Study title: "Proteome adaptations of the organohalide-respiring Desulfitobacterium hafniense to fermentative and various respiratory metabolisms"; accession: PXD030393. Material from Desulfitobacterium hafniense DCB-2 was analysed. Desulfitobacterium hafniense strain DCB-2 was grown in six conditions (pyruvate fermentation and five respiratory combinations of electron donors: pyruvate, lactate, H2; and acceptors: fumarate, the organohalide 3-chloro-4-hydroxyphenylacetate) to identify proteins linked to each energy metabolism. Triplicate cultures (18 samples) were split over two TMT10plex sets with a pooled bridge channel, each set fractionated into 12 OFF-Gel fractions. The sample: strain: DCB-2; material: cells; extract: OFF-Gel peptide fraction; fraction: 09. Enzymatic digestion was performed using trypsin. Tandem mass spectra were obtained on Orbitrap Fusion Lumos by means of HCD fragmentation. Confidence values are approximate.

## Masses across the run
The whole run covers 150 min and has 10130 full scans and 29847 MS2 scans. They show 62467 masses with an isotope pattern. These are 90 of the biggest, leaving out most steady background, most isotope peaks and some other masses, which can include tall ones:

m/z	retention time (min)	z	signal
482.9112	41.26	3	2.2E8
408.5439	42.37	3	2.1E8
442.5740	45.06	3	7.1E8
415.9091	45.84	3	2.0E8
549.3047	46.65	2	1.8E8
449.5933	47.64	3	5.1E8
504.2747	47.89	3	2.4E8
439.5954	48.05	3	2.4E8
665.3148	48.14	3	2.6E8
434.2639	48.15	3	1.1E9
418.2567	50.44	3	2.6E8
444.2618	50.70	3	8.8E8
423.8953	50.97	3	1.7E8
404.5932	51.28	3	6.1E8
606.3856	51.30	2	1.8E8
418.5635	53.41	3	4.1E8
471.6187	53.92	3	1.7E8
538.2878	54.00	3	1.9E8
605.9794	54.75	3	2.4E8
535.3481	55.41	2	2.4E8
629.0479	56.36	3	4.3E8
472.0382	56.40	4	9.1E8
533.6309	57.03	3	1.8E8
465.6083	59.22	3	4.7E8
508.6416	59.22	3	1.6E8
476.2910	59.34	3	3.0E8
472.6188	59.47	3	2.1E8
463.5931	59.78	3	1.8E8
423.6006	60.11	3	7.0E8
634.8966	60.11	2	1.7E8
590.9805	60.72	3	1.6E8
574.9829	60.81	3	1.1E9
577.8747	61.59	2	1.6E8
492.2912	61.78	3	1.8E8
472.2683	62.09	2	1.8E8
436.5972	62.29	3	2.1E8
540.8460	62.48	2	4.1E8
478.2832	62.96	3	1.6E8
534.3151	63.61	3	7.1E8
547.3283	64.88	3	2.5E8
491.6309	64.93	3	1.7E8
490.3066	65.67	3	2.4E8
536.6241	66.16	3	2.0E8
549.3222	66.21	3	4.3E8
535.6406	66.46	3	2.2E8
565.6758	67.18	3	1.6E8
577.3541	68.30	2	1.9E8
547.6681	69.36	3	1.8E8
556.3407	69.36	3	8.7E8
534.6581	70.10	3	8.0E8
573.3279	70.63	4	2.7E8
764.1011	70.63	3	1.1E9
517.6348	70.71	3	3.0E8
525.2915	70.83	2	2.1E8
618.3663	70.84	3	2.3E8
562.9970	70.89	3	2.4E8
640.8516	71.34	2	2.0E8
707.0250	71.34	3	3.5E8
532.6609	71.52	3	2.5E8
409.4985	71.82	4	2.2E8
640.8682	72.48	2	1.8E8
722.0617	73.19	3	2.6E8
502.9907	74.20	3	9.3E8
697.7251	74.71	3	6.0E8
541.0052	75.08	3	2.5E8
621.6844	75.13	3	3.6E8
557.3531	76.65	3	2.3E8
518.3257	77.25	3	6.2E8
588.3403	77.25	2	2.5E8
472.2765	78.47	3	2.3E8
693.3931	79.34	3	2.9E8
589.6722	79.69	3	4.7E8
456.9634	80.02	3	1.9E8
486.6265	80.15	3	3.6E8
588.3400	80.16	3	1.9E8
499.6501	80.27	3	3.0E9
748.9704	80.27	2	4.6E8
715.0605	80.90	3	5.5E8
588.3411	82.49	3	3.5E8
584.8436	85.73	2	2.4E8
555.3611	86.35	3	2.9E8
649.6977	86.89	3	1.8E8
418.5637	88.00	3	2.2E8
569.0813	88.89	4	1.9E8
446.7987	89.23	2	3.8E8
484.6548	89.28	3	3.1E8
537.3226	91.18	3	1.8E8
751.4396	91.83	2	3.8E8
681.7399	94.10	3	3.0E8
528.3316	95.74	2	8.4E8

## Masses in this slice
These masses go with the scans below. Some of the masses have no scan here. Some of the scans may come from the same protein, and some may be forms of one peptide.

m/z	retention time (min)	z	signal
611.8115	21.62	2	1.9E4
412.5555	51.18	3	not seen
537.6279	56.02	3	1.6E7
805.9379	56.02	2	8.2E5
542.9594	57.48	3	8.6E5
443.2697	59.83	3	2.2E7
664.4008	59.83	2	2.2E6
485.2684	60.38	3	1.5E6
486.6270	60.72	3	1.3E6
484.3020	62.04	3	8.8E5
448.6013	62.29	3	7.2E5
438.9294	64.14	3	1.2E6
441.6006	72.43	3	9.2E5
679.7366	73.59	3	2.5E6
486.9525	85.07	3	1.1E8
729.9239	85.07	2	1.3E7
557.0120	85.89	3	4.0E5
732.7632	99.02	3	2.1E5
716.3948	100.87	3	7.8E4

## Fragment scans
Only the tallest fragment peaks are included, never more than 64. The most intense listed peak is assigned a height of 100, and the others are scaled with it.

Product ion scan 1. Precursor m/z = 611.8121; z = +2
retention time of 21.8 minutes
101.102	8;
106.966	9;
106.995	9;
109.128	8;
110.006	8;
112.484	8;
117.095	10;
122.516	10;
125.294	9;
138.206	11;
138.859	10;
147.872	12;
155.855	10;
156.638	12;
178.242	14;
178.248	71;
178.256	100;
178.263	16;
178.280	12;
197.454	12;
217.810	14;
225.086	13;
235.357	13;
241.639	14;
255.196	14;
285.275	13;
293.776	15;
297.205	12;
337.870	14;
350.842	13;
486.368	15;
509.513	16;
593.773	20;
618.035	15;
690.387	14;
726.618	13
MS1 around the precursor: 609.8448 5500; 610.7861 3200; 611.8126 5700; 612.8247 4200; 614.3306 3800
Peak annotations: no assignments
Candidates: no confident match

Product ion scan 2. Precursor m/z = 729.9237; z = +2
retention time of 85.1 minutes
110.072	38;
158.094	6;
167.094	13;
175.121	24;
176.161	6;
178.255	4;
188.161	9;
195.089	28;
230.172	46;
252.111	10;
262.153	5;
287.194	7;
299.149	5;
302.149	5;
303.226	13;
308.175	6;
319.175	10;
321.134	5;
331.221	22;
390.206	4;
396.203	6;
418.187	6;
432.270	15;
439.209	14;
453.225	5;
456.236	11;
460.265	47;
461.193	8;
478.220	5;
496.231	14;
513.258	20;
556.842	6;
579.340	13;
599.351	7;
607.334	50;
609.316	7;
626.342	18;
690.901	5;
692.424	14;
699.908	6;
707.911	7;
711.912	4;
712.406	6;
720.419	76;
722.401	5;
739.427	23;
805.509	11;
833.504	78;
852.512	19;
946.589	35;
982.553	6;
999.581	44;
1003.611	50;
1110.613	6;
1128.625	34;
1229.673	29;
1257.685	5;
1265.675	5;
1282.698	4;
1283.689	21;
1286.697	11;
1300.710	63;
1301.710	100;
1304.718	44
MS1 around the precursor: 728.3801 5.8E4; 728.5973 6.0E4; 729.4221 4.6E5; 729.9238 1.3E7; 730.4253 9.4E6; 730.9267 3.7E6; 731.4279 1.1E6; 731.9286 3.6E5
Peak annotations: [(175.12, "y_1"), (262.15, "y_2"), (319.18, "y_3"), (456.24, "y_4"), (513.26, "y_5"), (626.34, "y_6"), (739.43, "y_7"), (852.51, "y_8"), (999.58, "y_9"), (1128.63, "y_10"), (331.22, "b_1"), (460.27, "b_2"), (607.33, "b_3"), (720.42, "b_4"), (833.50, "b_5"), (946.59, "b_6"), (1003.61, "b_7"), (599.35, "b_9^2+"), (158.09, "y_1-NH3"), (302.15, "y_3-NH3"), (439.21, "y_4-NH3"), (496.23, "y_5-NH3"), (609.32, "y_6-NH3"), (722.40, "y_7-NH3"), (982.55, "y_9-NH3"), (1110.61, "y_10-H2O"), (303.23, "a_1"), (432.27, "a_2"), (579.34, "a_3"), (692.42, "a_4"), (805.51, "a_5"), (167.09, "internal GH-CO"), (195.09, "internal GH"), (252.11, "internal GHG"), (308.18, "internal LGH"), (390.21, "internal EFL"), (110.07, "immonium H"), (230.17, "whole tag")]
Candidates:
- [TMT6plex]-TEFLLLGHGSR: 99%
Source protein: Cobalamin (Vitamin B12) biosynthesis CbiX protein (Dhaf_1302, B8G240)

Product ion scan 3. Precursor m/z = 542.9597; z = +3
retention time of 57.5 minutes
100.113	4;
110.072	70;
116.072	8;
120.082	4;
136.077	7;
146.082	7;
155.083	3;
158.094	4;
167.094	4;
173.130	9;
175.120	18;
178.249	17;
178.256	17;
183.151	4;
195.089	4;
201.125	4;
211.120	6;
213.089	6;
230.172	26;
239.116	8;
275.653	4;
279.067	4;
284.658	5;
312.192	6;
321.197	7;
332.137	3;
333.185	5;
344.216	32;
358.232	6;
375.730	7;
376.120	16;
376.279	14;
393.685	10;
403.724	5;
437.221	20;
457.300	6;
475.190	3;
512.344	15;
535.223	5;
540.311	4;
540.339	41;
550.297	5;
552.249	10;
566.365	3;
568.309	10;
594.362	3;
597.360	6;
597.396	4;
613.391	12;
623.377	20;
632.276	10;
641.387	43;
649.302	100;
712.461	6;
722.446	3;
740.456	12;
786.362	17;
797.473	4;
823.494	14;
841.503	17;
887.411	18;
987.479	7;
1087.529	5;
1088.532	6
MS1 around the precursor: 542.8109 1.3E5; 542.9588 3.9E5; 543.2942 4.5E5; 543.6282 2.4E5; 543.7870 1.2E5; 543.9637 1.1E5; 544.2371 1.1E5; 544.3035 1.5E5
Peak annotations: [(175.12, "y_1"), (437.22, "y_3"), (552.25, "y_4"), (649.30, "y_5"), (786.36, "y_6"), (393.69, "y_6^2+"), (887.41, "y_7"), (1087.53, "y_9"), (344.22, "b_2"), (540.34, "b_4"), (641.39, "b_5"), (740.46, "b_6"), (841.50, "b_7"), (158.09, "y_1-NH3"), (535.22, "y_4-NH3"), (632.28, "y_5-NH3"), (623.38, "b_5-H2O"), (722.45, "b_6-H2O"), (823.49, "b_7-H2O"), (512.34, "a_4"), (613.39, "a_5"), (712.46, "a_6"), (155.08, "internal GP"), (173.13, "internal VT-CO"), (201.13, "internal VT"), (211.12, "internal TH-CO"), (213.09, "internal PD"), (239.12, "internal TH"), (279.07, "internal DM[Dioxidation]"), (376.12, "internal PDM[Dioxidation]"), (475.19, "internal PDM[Dioxidation]V"), (110.07, "immonium H"), (230.17, "whole tag"), (1088.53, "y_9 13C")]
Candidates:
- [TMT6plex]-GGPVTVTHPDM[Dioxidation]VR: 85%
Source protein: Polysaccharide biosynthesis protein CapD (Dhaf_4505, B8FWK8)

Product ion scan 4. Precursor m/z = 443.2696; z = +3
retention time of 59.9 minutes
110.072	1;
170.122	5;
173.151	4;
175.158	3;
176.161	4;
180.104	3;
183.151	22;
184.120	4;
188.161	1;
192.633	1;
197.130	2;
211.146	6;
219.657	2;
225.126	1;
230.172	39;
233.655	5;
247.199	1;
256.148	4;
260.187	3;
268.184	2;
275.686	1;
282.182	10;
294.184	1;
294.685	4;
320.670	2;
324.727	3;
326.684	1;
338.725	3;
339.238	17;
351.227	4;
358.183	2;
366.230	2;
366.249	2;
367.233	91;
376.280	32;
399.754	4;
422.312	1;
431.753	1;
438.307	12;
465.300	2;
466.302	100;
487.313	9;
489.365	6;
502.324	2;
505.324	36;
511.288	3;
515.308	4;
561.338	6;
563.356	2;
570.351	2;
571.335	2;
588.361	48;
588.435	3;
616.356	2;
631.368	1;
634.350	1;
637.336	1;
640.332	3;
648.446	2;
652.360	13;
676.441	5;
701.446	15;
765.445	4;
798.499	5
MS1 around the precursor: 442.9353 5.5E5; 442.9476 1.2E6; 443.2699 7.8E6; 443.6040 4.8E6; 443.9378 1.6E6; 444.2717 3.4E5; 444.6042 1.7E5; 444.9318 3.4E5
Peak annotations: [(376.28, "y_1"), (505.32, "y_2"), (652.36, "y_3"), (326.68, "y_3^2+"), (765.45, "y_4"), (431.75, "y_5^2+"), (367.23, "b_1"), (184.12, "b_1^2+"), (466.30, "b_2"), (233.66, "b_2^2+"), (563.36, "b_3"), (282.18, "b_3^2+"), (676.44, "b_4"), (338.73, "b_4^2+"), (487.31, "y_2-H2O"), (588.36, "y_3-CH4SO"), (634.35, "y_3-H2O"), (294.69, "y_3-CH4SO^2+"), (701.45, "y_4-CH4SO"), (798.50, "y_5-CH4SO"), (399.75, "y_5-CH4SO^2+"), (339.24, "a_1"), (438.31, "a_2"), (648.45, "a_4"), (183.15, "internal PL-CO"), (197.13, "internal VP"), (211.15, "internal PL"), (358.18, "internal PLM[Oxidation]"), (110.07, "immonium H"), (230.17, "whole tag")]
Candidates:
- [TMT6plex]-HVPLM[Oxidation]EK[TMT6plex]: 99%
Source protein: Polysaccharide biosynthesis protein CapD (Dhaf_4505, B8FWK8)

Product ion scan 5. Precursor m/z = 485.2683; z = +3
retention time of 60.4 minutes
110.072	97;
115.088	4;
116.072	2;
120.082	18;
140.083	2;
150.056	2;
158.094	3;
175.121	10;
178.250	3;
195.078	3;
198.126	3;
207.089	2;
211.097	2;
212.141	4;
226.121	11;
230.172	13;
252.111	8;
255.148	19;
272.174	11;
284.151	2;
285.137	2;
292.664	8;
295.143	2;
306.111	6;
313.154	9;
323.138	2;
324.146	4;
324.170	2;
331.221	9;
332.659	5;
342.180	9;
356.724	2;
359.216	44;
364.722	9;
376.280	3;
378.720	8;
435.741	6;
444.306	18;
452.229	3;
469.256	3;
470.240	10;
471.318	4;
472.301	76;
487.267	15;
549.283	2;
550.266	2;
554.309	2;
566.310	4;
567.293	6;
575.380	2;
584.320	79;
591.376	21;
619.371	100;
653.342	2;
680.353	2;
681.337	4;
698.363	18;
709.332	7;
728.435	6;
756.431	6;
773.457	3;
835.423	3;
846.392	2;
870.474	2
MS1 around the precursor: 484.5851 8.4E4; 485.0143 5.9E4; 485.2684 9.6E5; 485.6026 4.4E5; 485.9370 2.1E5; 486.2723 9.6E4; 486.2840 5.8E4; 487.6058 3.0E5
Peak annotations: [(175.12, "y_1"), (272.17, "y_2"), (487.27, "y_4"), (584.32, "y_5"), (292.66, "y_5^2+"), (698.36, "y_6"), (835.42, "y_7"), (359.22, "b_1"), (472.30, "b_2"), (619.37, "b_3"), (756.43, "b_4"), (378.72, "b_4^2+"), (870.47, "b_5"), (435.74, "b_5^2+"), (158.09, "y_1-NH3"), (255.15, "y_2-NH3"), (342.18, "y_3-NH3"), (469.26, "y_4-H2O"), (470.24, "y_4-NH3"), (566.31, "y_5-H2O"), (567.29, "y_5-NH3"), (284.15, "y_5-NH3^2+"), (680.35, "y_6-H2O"), (681.34, "y_6-NH3"), (331.22, "a_1"), (444.31, "a_2"), (591.38, "a_3"), (728.44, "a_4"), (198.13, "internal PQ-CO"), (226.12, "internal PQ"), (252.11, "internal HN"), (285.14, "internal FH"), (295.14, "internal PQS-H2O"), (313.15, "internal PQS"), (110.07, "immonium H"), (120.08, "immonium F"), (230.17, "whole tag")]
Candidates:
- [TMT6plex]-EIFHNPQSPR: 99%
Source protein: Ectoine/hydroxyectoine ABC transporter, ATP-binding protein (Dhaf_0749, B8FW27)

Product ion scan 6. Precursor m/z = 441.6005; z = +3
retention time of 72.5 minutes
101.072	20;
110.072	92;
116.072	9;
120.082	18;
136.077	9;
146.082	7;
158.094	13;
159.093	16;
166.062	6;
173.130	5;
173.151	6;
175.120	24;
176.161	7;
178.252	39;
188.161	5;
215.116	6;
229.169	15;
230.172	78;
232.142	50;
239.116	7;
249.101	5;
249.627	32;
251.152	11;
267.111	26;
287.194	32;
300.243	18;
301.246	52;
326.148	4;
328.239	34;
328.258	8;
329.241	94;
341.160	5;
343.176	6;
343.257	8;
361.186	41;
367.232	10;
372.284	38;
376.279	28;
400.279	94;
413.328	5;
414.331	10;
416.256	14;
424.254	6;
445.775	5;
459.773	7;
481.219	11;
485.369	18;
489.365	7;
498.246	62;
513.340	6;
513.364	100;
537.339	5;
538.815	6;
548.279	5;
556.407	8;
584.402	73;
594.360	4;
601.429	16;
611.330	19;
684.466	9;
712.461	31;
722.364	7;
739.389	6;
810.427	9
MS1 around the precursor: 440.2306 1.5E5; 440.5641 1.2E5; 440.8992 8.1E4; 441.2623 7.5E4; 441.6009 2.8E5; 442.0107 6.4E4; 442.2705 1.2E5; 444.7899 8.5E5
Peak annotations: [(175.12, "y_1"), (232.14, "y_2"), (361.19, "y_3"), (498.25, "y_4"), (249.63, "y_4^2+"), (611.33, "y_5"), (739.39, "y_6"), (810.43, "y_7"), (287.19, "b_1"), (400.28, "b_2"), (513.36, "b_3"), (584.40, "b_4"), (712.46, "b_5"), (158.09, "y_1-NH3"), (215.12, "y_2-NH3"), (343.18, "y_3-H2O"), (481.22, "y_4-NH3"), (722.36, "y_6-NH3"), (372.28, "a_2"), (485.37, "a_3"), (556.41, "a_4"), (684.47, "a_5"), (239.12, "internal HE-CO"), (249.10, "internal HE-H2O"), (251.15, "internal IH"), (267.11, "internal HE"), (101.07, "immonium Q"), (110.07, "immonium H"), (230.17, "whole tag")]
Candidates:
- [TMT6plex]-GLLAQIHEGR: 99%
Source protein: DNA polymerase I (polA, B8FU82)

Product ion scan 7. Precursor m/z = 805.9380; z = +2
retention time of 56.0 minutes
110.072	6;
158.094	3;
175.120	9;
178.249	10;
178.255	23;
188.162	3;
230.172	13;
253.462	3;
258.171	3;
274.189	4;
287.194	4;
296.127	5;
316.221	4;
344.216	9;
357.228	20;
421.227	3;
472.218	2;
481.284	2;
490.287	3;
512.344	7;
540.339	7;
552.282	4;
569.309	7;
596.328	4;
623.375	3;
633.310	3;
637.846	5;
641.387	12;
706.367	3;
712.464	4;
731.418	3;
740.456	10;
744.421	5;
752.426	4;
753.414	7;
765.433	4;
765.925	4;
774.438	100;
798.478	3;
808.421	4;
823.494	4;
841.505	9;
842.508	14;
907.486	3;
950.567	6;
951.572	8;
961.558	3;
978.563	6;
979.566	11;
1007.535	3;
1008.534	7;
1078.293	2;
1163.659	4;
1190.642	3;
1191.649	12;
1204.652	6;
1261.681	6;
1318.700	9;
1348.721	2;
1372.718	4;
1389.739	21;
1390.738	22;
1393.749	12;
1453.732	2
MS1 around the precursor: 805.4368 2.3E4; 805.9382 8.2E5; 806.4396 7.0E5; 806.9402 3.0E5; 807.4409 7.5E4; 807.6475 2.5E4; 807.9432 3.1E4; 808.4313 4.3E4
Compared with scan 3, this peptide measures about 16.00 Da lighter. Shared peaks include scan 3's b_2, b_4, b_5, b_6, b_7 and y_1. Shifted by that mass: scan 3's y_3 to 421.23, y_5 to 633.31.
Peak annotations: [(175.12, "y_1"), (274.19, "y_2"), (421.23, "y_3"), (633.31, "y_5"), (287.19, "b_1"), (344.22, "b_2"), (540.34, "b_4"), (641.39, "b_5"), (740.46, "b_6"), (841.51, "b_7"), (978.56, "b_8"), (1190.64, "b_10"), (158.09, "y_1-NH3"), (357.23, "y_3-CH4SO"), (569.31, "y_5-CH4SO"), (706.37, "y_6-CH4SO"), (1007.54, "y_9-CH4SO"), (623.38, "b_5-H2O"), (823.49, "b_7-H2O"), (316.22, "a_2"), (512.34, "a_4"), (712.46, "a_6"), (950.57, "a_8"), (110.07, "immonium H"), (230.17, "whole tag")]
Candidates:
- [TMT6plex]-GGPVTVTHPDM[Oxidation]VR: 99%
Source protein: Polysaccharide biosynthesis protein CapD (Dhaf_4505, B8FWK8)

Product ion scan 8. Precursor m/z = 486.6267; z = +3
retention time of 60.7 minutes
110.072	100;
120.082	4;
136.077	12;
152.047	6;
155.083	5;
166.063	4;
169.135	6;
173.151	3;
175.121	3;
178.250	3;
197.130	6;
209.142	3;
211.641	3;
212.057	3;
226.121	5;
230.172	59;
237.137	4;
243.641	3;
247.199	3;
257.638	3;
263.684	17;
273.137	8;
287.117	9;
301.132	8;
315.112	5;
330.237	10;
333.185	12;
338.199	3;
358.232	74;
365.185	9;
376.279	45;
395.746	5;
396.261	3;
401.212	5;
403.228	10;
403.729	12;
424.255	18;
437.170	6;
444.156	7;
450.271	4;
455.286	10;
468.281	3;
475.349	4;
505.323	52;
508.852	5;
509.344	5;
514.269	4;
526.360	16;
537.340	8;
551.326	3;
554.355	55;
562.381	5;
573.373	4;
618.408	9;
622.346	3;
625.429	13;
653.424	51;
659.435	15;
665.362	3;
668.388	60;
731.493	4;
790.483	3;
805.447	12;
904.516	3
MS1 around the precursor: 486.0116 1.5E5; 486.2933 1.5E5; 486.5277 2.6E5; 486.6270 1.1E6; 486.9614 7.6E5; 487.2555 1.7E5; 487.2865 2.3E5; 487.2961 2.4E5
Peak annotations: [(376.28, "y_1"), (505.32, "y_2"), (668.39, "y_3"), (805.45, "y_4"), (403.23, "y_4^2+"), (904.52, "y_5"), (358.23, "b_1"), (455.29, "b_2"), (554.36, "b_3"), (653.42, "b_4"), (790.48, "b_5"), (395.75, "b_5^2+"), (330.24, "a_1"), (526.36, "a_3"), (625.43, "a_4"), (169.14, "internal PV-CO"), (197.13, "internal PV"), (209.14, "internal VH-CO"), (237.14, "internal VH"), (273.14, "internal HY-CO"), (301.13, "internal HY"), (110.07, "immonium H"), (136.08, "immonium Y"), (230.17, "whole tag")]
Candidates:
- [TMT6plex]-QPVVHYEK[TMT6plex]: 99%
Source protein: Ectoine/hydroxyectoine ABC transporter, ATP-binding protein (Dhaf_0749, B8FW27)

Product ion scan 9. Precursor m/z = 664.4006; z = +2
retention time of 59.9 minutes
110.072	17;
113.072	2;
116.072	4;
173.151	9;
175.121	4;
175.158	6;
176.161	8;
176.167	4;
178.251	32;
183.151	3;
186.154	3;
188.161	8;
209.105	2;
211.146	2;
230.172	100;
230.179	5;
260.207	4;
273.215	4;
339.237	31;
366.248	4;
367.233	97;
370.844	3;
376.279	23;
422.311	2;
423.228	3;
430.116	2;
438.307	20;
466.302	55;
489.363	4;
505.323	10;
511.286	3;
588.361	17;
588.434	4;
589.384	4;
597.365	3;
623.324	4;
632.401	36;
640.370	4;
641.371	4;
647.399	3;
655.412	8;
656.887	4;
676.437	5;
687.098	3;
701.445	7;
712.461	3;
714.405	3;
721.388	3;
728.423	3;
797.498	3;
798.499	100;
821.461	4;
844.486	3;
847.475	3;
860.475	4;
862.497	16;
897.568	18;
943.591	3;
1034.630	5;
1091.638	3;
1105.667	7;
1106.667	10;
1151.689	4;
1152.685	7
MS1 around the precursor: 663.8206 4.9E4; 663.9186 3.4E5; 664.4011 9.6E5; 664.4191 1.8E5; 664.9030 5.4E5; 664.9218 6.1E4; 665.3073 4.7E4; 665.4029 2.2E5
The same neutral mass as scan 4, in a different charge state and at about the same time. The peaks in common include scan 4's b_1, b_2, b_4, y_1 and y_2.
Peak annotations: [(376.28, "y_1"), (505.32, "y_2"), (862.50, "y_5"), (367.23, "b_1"), (466.30, "b_2"), (676.44, "b_4"), (588.36, "y_3-CH4SO"), (701.45, "y_4-CH4SO"), (798.50, "y_5-CH4SO"), (844.49, "y_5-H2O"), (897.57, "y_6-CH4SO"), (339.24, "a_1"), (438.31, "a_2"), (632.40, "precursor-CH4SO^2+"), (110.07, "immonium H"), (230.17, "whole tag")]
Candidates:
- [TMT6plex]-HVPLM[Oxidation]EK[TMT6plex]: 98%
Source protein: Polysaccharide biosynthesis protein CapD (Dhaf_4505, B8FWK8)

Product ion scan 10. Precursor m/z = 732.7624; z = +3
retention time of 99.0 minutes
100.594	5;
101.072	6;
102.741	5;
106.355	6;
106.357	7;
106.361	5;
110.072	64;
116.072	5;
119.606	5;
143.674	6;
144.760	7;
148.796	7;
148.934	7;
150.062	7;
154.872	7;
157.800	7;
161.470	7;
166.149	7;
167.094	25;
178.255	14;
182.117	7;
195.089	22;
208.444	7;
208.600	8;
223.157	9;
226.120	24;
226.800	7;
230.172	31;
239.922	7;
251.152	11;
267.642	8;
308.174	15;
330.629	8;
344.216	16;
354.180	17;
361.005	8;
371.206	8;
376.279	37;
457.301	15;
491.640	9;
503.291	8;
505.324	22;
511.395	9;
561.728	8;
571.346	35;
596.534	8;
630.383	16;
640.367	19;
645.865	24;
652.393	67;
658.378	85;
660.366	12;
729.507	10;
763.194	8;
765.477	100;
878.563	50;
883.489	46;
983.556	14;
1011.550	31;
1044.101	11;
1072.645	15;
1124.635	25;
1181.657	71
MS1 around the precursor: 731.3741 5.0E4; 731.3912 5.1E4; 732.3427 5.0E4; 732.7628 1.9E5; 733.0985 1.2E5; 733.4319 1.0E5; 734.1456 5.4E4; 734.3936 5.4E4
Peak annotations: [(376.28, "y_1"), (505.32, "y_2"), (652.39, "y_3"), (765.48, "y_4"), (878.56, "y_5"), (1072.65, "y_7"), (344.22, "b_1"), (457.30, "b_2"), (571.35, "b_3"), (658.38, "b_4"), (883.49, "b_6"), (1011.55, "b_7"), (1124.64, "b_8"), (1181.66, "b_9"), (640.37, "b_4-H2O"), (630.38, "a_4"), (983.56, "a_7"), (167.09, "internal GH-CO"), (195.09, "internal GH"), (223.16, "internal HI-CO"), (226.12, "internal PQ"), (251.15, "internal HI"), (308.17, "internal LGH"), (354.18, "internal PQQ"), (503.29, "internal ILFE"), (101.07, "immonium Q"), (110.07, "immonium H"), (230.17, "whole tag")]
Candidates:
- [TMT6plex]-NINSPQQLGHILFEK[TMT6plex]: 99%
Source protein: DNA polymerase I (polA, B8FU82)

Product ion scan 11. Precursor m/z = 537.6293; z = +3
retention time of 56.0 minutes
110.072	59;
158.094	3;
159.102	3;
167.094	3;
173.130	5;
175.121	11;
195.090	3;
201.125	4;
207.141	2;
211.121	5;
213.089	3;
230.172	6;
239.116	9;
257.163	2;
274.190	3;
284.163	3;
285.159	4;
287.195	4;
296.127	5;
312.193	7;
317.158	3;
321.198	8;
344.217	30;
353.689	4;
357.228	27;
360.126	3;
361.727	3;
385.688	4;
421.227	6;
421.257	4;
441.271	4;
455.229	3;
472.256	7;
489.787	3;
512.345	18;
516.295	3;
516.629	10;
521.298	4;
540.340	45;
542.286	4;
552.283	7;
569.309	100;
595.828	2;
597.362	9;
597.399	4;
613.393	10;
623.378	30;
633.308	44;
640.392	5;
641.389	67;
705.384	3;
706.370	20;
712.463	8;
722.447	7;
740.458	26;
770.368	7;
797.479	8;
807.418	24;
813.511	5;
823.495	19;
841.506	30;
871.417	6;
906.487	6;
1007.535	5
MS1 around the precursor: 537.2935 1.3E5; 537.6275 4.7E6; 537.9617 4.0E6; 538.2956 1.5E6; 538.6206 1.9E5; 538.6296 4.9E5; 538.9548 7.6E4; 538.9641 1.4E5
The same neutral mass as scan 7, in a different charge state and at about the same time. Shared peaks include scan 7's b_4, b_5, b_6, b_7, y_1, y_2, y_3 and y_5.
Peak annotations: [(175.12, "y_1"), (274.19, "y_2"), (421.23, "y_3"), (633.31, "y_5"), (317.16, "y_5^2+"), (770.37, "y_6"), (385.69, "y_6^2+"), (871.42, "y_7"), (287.20, "b_1"), (344.22, "b_2"), (441.27, "b_3"), (540.34, "b_4"), (641.39, "b_5"), (740.46, "b_6"), (841.51, "b_7"), (489.79, "b_8^2+"), (595.83, "b_10^2+"), (158.09, "y_1-NH3"), (257.16, "y_2-NH3"), (357.23, "y_3-CH4SO"), (472.26, "y_4-CH4SO"), (569.31, "y_5-CH4SO"), (285.16, "y_5-CH4SO^2+"), (706.37, "y_6-CH4SO"), (353.69, "y_6-CH4SO^2+"), (807.42, "y_7-CH4SO"), (906.49, "y_8-CH4SO"), (1007.54, "y_9-CH4SO"), (623.38, "b_5-H2O"), (722.45, "b_6-H2O"), (823.50, "b_7-H2O"), (512.35, "a_4"), (613.39, "a_5"), (712.46, "a_6"), (813.51, "a_7"), (516.30, "precursor-CH4SO^3+"), (173.13, "internal VT-CO"), (201.13, "internal VT"), (211.12, "internal TH-CO"), (213.09, "internal PD"), (239.12, "internal TH"), (360.13, "internal PDM[Oxidation]"), (110.07, "immonium H"), (230.17, "whole tag")]
Candidates:
- [TMT6plex]-GGPVTVTHPDM[Oxidation]VR: 99%
Source protein: Polysaccharide biosynthesis protein CapD (Dhaf_4505, B8FWK8)

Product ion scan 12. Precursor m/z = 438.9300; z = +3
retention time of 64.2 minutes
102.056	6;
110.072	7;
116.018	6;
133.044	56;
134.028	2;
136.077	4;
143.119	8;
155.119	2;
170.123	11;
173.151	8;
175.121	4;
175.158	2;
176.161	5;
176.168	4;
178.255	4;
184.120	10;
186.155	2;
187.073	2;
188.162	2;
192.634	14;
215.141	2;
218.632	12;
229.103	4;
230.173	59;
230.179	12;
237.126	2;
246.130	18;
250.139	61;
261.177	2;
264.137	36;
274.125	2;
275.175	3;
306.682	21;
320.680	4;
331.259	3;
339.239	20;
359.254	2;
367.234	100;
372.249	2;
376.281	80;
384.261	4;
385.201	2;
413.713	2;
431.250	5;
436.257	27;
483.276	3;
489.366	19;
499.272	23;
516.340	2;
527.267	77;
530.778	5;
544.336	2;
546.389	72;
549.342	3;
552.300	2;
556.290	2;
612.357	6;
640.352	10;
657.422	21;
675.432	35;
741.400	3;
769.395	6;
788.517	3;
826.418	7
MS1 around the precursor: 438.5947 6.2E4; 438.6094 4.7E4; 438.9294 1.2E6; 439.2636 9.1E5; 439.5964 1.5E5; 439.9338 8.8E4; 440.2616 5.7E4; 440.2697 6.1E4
Peak annotations: [(376.28, "y_1"), (489.37, "y_2"), (546.39, "y_3"), (675.43, "y_4"), (788.52, "y_5"), (367.23, "b_1"), (184.12, "b_1^2+"), (527.27, "b_2"), (264.14, "b_2^2+"), (640.35, "b_3"), (320.68, "b_3^2+"), (769.40, "b_4"), (385.20, "b_4^2+"), (826.42, "b_5"), (413.71, "b_5^2+"), (359.25, "y_1-NH3"), (657.42, "y_4-H2O"), (339.24, "a_1"), (499.27, "a_2"), (612.36, "a_3"), (741.40, "a_4"), (187.07, "internal EG"), (246.13, "internal C[Carbamidomethyl]L-CO"), (274.13, "internal C[Carbamidomethyl]L"), (102.06, "immonium E"), (110.07, "immonium H"), (133.04, "immonium C(cam)"), (230.17, "whole tag")]
Candidates:
- [TMT6plex]-HC[Carbamidomethyl]LEGLK[TMT6plex]: 99%
Source protein: Ornithine carbamoyltransferase (Dhaf_0794, B8FWX1)

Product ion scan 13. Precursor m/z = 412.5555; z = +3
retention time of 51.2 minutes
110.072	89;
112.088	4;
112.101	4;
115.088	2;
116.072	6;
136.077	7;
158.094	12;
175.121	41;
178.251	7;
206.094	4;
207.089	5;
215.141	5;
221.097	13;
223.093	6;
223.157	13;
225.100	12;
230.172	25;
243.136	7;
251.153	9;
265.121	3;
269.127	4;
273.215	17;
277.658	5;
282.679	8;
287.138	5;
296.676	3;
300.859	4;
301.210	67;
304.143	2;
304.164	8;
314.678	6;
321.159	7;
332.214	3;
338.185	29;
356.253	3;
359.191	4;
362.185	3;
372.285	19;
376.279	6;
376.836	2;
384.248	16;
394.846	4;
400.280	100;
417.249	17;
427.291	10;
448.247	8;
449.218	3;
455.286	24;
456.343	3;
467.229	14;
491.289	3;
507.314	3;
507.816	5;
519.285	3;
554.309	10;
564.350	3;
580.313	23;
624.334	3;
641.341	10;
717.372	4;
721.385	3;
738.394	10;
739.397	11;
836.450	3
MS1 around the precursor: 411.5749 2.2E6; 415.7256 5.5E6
Peak annotations: [(175.12, "y_1"), (338.19, "y_2"), (467.23, "y_3"), (580.31, "y_4"), (717.37, "y_5"), (359.19, "y_5^2+"), (301.21, "b_1"), (448.25, "b_2"), (519.29, "b_3"), (158.09, "y_1-NH3"), (321.16, "y_2-NH3"), (449.22, "y_3-H2O"), (384.25, "b_2-CH4SO"), (455.29, "b_3-CH4SO"), (273.22, "a_1"), (491.29, "a_3"), (215.14, "internal LE-CO"), (223.16, "internal HL-CO"), (243.14, "internal LE"), (251.15, "internal HL"), (110.07, "immonium H"), (112.09, "immonium R-NH3"), (136.08, "immonium Y"), (230.17, "whole tag")]
Candidates:
- [TMT6plex]-AM[Oxidation]AHLEYR: 99%
Source protein: DNA polymerase I (Dhaf_0971, B8FYE5)
Likely co-fragmented peptide: [TMT6plex]-AVPPSHIER, charge 3, m/z 412.25; its peaks: y_2 304.16, b_2 400.28, y_3 417.25, y_4 554.31, y_5 641.34, y_6 738.39

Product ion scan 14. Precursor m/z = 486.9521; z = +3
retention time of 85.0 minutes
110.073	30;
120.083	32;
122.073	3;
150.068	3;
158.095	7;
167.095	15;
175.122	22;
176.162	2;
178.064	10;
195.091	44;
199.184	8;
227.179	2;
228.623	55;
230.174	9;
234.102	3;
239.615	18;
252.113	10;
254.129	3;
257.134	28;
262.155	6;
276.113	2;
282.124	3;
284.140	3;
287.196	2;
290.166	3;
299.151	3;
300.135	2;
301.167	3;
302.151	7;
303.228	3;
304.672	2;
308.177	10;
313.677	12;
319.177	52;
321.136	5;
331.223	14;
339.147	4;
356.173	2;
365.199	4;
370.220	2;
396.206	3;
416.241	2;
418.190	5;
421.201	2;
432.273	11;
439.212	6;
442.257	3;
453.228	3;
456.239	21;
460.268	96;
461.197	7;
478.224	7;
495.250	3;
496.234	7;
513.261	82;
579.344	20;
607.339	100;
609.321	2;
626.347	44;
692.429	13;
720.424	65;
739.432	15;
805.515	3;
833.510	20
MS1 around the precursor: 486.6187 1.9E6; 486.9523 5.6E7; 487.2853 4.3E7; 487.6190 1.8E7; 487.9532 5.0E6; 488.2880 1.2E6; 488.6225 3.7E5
The same neutral mass as scan 2, in a different charge state and at about the same time. Shared peaks include scan 2's b_5, y_1, y_2, y_3, y_4, y_5, y_6 and y_7.
Peak annotations: [(175.12, "y_1"), (262.16, "y_2"), (319.18, "y_3"), (456.24, "y_4"), (228.62, "y_4^2+"), (513.26, "y_5"), (257.13, "y_5^2+"), (626.35, "y_6"), (313.68, "y_6^2+"), (739.43, "y_7"), (370.22, "y_7^2+"), (331.22, "b_1"), (460.27, "b_2"), (607.34, "b_3"), (720.42, "b_4"), (833.51, "b_5"), (158.10, "y_1-NH3"), (301.17, "y_3-H2O"), (302.15, "y_3-NH3"), (439.21, "y_4-NH3"), (495.25, "y_5-H2O"), (496.23, "y_5-NH3"), (609.32, "y_6-NH3"), (304.67, "y_6-H2O^2+"), (442.26, "b_2-H2O"), (303.23, "a_1"), (432.27, "a_2"), (579.34, "a_3"), (692.43, "a_4"), (805.52, "a_5"), (167.10, "internal GH-CO"), (195.09, "internal GH"), (199.18, "internal LL-CO"), (227.18, "internal LL"), (252.11, "internal GHG"), (282.12, "internal HGS"), (308.18, "internal LGH"), (339.15, "internal GHGS"), (365.20, "internal LGHG"), (110.07, "immonium H"), (120.08, "immonium F"), (230.17, "whole tag")]
Candidates:
- [TMT6plex]-TEFLLLGHGSR: 99%
Source protein: Cobalamin (Vitamin B12) biosynthesis CbiX protein (Dhaf_1302, B8G240)

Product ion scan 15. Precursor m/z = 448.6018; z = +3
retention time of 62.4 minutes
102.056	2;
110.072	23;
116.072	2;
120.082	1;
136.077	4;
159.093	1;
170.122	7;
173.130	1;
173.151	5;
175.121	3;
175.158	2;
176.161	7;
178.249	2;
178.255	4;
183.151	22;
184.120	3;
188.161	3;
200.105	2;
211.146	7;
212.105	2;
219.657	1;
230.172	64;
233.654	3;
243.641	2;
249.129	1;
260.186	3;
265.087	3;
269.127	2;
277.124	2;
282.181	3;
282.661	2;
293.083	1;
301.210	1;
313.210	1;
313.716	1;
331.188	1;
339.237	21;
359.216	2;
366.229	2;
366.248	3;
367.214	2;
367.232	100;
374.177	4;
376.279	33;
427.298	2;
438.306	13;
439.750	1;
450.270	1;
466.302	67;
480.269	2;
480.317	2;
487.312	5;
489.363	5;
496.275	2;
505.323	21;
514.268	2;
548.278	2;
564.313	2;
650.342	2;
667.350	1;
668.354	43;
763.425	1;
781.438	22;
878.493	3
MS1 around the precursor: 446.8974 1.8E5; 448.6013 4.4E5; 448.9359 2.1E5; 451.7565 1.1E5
Relative to scan 4, the neutral mass is about 16.00 Da heavier. Recurring here: scan 4's b_1, b_1^2+, b_2, b_2^2+, b_3^2+, y_1 and y_2. Moved by the same mass, divided by the ion's charge: that scan's y_3 to 668.35, y_4 to 781.44, y_5^2+ to 439.75.
Peak annotations: [(376.28, "y_1"), (505.32, "y_2"), (668.35, "y_3"), (781.44, "y_4"), (878.49, "y_5"), (439.75, "y_5^2+"), (367.23, "b_1"), (184.12, "b_1^2+"), (466.30, "b_2"), (233.65, "b_2^2+"), (282.18, "b_3^2+"), (487.31, "y_2-H2O"), (650.34, "y_3-H2O"), (763.43, "y_4-H2O"), (339.24, "a_1"), (438.31, "a_2"), (183.15, "internal PL-CO"), (211.15, "internal PL"), (249.13, "internal LM[Dioxidation]-CO"), (265.09, "internal M[Dioxidation]E-CO"), (277.12, "internal LM[Dioxidation]"), (293.08, "internal M[Dioxidation]E"), (374.18, "internal PLM[Dioxidation]"), (102.06, "immonium E"), (110.07, "immonium H"), (230.17, "whole tag")]
Candidates:
- [TMT6plex]-HVPLM[Dioxidation]EK[TMT6plex]: 90%
Source protein: Polysaccharide biosynthesis protein CapD (Dhaf_4505, B8FWK8)

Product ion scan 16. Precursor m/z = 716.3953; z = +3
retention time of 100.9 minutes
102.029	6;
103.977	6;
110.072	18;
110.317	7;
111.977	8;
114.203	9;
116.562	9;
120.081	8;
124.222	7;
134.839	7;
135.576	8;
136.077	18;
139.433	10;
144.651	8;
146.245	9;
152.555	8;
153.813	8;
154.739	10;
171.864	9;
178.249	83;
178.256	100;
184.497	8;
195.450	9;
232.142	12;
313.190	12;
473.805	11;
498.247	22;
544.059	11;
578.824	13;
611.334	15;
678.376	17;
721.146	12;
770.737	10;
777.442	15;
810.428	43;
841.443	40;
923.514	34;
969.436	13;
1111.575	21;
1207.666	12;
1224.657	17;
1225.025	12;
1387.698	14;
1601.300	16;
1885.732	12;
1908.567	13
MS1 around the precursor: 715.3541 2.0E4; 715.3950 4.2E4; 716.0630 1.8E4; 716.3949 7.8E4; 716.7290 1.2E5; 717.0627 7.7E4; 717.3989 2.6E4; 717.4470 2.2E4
Compared with scan 6, the neutral mass is about 824.38 Da heavier. Shared peaks include that scan's y_2, y_4, y_5 and y_7. Shifted by that mass: that scan's b_1 to 1111.58 (b_8 here), b_2 to 1224.66 (b_9 here).
Peak annotations: [(232.14, "y_2"), (498.25, "y_4"), (611.33, "y_5"), (810.43, "y_7"), (923.51, "y_8"), (1207.67, "y_11"), (678.38, "b_4"), (841.44, "b_5"), (1111.58, "b_8"), (1224.66, "b_9"), (777.44, "b_5-CH4SO"), (313.19, "internal LAQ"), (110.07, "immonium H"), (136.08, "immonium Y")]
Candidates:
- [TMT6plex]-LM[Oxidation]STYVNGLLAQIHEGR: 99%
Source protein: DNA polymerase I (polA, B8FU82)

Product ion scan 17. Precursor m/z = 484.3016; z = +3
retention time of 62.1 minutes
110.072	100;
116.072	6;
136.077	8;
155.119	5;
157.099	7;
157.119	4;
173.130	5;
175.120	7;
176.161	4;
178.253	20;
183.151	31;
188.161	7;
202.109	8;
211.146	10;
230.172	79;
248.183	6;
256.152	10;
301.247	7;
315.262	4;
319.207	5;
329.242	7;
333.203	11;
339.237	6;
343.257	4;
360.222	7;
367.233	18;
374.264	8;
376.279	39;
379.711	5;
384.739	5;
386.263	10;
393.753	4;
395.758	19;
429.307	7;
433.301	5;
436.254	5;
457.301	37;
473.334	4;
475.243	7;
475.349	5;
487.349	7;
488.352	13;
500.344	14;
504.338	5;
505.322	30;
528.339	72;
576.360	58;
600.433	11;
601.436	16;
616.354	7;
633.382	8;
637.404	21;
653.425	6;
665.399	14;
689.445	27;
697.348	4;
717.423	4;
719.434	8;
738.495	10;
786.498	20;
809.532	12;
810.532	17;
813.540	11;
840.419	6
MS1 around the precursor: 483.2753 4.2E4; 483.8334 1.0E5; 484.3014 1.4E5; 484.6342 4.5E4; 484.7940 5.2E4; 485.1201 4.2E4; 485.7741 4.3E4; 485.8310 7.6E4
Peak annotations: [(376.28, "y_1"), (505.32, "y_2"), (576.36, "y_3"), (689.45, "y_4"), (786.50, "y_5"), (393.75, "y_5^2+"), (329.24, "b_1"), (386.26, "b_2"), (457.30, "b_3"), (528.34, "b_4"), (665.40, "b_5"), (333.20, "b_5^2+"), (301.25, "a_1"), (429.31, "a_3"), (500.34, "a_4"), (637.40, "a_5"), (183.15, "internal PL-CO"), (211.15, "internal PL"), (110.07, "immonium H"), (230.17, "whole tag")]
Candidates:
- [TMT6plex]-VGAAHPLAEK[TMT6plex]: 99%
Source protein: Transcriptional regulator, LysR family (Dhaf_1826, B8FQH9)

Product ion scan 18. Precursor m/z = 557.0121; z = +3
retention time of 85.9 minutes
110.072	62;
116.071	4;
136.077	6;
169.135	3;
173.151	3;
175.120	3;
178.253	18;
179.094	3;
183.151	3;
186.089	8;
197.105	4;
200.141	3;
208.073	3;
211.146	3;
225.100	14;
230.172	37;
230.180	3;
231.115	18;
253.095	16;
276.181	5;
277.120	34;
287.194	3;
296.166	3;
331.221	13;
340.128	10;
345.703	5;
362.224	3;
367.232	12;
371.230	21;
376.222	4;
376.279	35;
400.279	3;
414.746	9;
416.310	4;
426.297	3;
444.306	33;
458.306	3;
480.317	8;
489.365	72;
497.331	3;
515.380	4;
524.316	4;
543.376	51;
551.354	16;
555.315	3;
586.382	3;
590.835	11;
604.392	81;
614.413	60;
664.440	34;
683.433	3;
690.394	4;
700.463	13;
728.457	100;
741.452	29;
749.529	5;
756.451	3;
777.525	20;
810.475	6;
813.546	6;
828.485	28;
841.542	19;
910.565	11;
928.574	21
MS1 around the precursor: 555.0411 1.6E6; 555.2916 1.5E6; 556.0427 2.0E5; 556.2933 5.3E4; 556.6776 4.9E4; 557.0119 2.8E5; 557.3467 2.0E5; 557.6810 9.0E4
Peak annotations: [(376.28, "y_1"), (489.37, "y_2"), (604.39, "y_3"), (741.45, "y_4"), (371.23, "y_4^2+"), (828.49, "y_5"), (414.75, "y_5^2+"), (376.22, "y_8^3+"), (331.22, "b_1"), (444.31, "b_2"), (543.38, "b_3"), (614.41, "b_4"), (728.46, "b_5"), (841.54, "b_6"), (928.57, "b_7"), (590.84, "b_9^2+"), (586.38, "y_3-H2O"), (362.22, "y_4-H2O^2+"), (810.48, "y_5-H2O"), (555.32, "y_8-NH3^2+"), (426.30, "b_2-H2O"), (910.57, "b_7-H2O"), (524.32, "b_8-H2O^2+"), (416.31, "a_2"), (515.38, "a_3"), (700.46, "a_5"), (813.55, "a_6"), (186.09, "internal AN"), (197.11, "internal SH-CO"), (225.10, "internal SH"), (253.10, "internal HD"), (340.13, "internal SHD"), (110.07, "immonium H"), (230.17, "whole tag")]
Candidates:
- [TMT6plex]-TLVANISHDLK[TMT6plex]: 99%
Source protein: histidine kinase (Dhaf_1528, B8FP55)

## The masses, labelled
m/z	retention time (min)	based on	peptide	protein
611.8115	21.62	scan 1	no label	-
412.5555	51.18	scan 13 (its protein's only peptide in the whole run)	[TMT6plex]-AM[Oxidation]AHLEYR	DNA polymerase I (B8FYE5) (rests on one peptide)
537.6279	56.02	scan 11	[TMT6plex]-GGPVTVTHPDM[Oxidation]VR	Polysaccharide biosynthesis protein CapD (B8FWK8)
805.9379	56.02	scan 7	[TMT6plex]-GGPVTVTHPDM[Oxidation]VR	Polysaccharide biosynthesis protein CapD (B8FWK8)
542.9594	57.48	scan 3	[TMT6plex]-GGPVTVTHPDM[Dioxidation]VR	Polysaccharide biosynthesis protein CapD (B8FWK8)
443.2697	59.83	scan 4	[TMT6plex]-HVPLM[Oxidation]EK[TMT6plex]	Polysaccharide biosynthesis protein CapD (B8FWK8)
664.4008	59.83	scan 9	[TMT6plex]-HVPLM[Oxidation]EK[TMT6plex]	Polysaccharide biosynthesis protein CapD (B8FWK8)
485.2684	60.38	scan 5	[TMT6plex]-EIFHNPQSPR	Ectoine/hydroxyectoine ABC transporter, ATP-binding protein (B8FW27)
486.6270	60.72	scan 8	[TMT6plex]-QPVVHYEK[TMT6plex]	Ectoine/hydroxyectoine ABC transporter, ATP-binding protein (B8FW27)
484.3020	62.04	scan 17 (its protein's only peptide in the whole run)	[TMT6plex]-VGAAHPLAEK[TMT6plex]	Transcriptional regulator, LysR family (B8FQH9) (rests on one peptide)
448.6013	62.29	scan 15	[TMT6plex]-HVPLM[Dioxidation]EK[TMT6plex]	Polysaccharide biosynthesis protein CapD (B8FWK8)
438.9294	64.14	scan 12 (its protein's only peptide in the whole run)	[TMT6plex]-HC[Carbamidomethyl]LEGLK[TMT6plex]	Ornithine carbamoyltransferase (B8FWX1) (rests on one peptide)
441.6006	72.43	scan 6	[TMT6plex]-GLLAQIHEGR	polA
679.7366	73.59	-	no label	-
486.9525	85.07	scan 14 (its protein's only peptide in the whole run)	[TMT6plex]-TEFLLLGHGSR	Cobalamin (Vitamin B12) biosynthesis CbiX protein (B8G240) (rests on one peptide)
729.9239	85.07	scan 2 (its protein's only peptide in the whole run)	[TMT6plex]-TEFLLLGHGSR	Cobalamin (Vitamin B12) biosynthesis CbiX protein (B8G240) (rests on one peptide)
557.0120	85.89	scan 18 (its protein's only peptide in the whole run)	[TMT6plex]-TLVANISHDLK[TMT6plex]	histidine kinase (B8FP55) (rests on one peptide)
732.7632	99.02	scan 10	[TMT6plex]-NINSPQQLGHILFEK[TMT6plex]	polA
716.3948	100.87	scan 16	[TMT6plex]-LM[Oxidation]STYVNGLLAQIHEGR	polA

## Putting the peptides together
- Scans 3, 4, 7, 9, 11 and 15: 2 peptides of Polysaccharide biosynthesis protein CapD (Dhaf_4505, B8FWK8). These scans cover residues 361-367 and 458-470 of its 610 residues.
- Scans 5 and 8: 2 peptides of Ectoine/hydroxyectoine ABC transporter, ATP-binding protein (Dhaf_0749, B8FW27). These scans cover residues 28-35 and 262-271 of its 282 residues.
- Scans 6, 10 and 16: 3 peptides of DNA polymerase I (polA, B8FU82). These scans cover residues 523-537 and 579-595 of its 873 residues.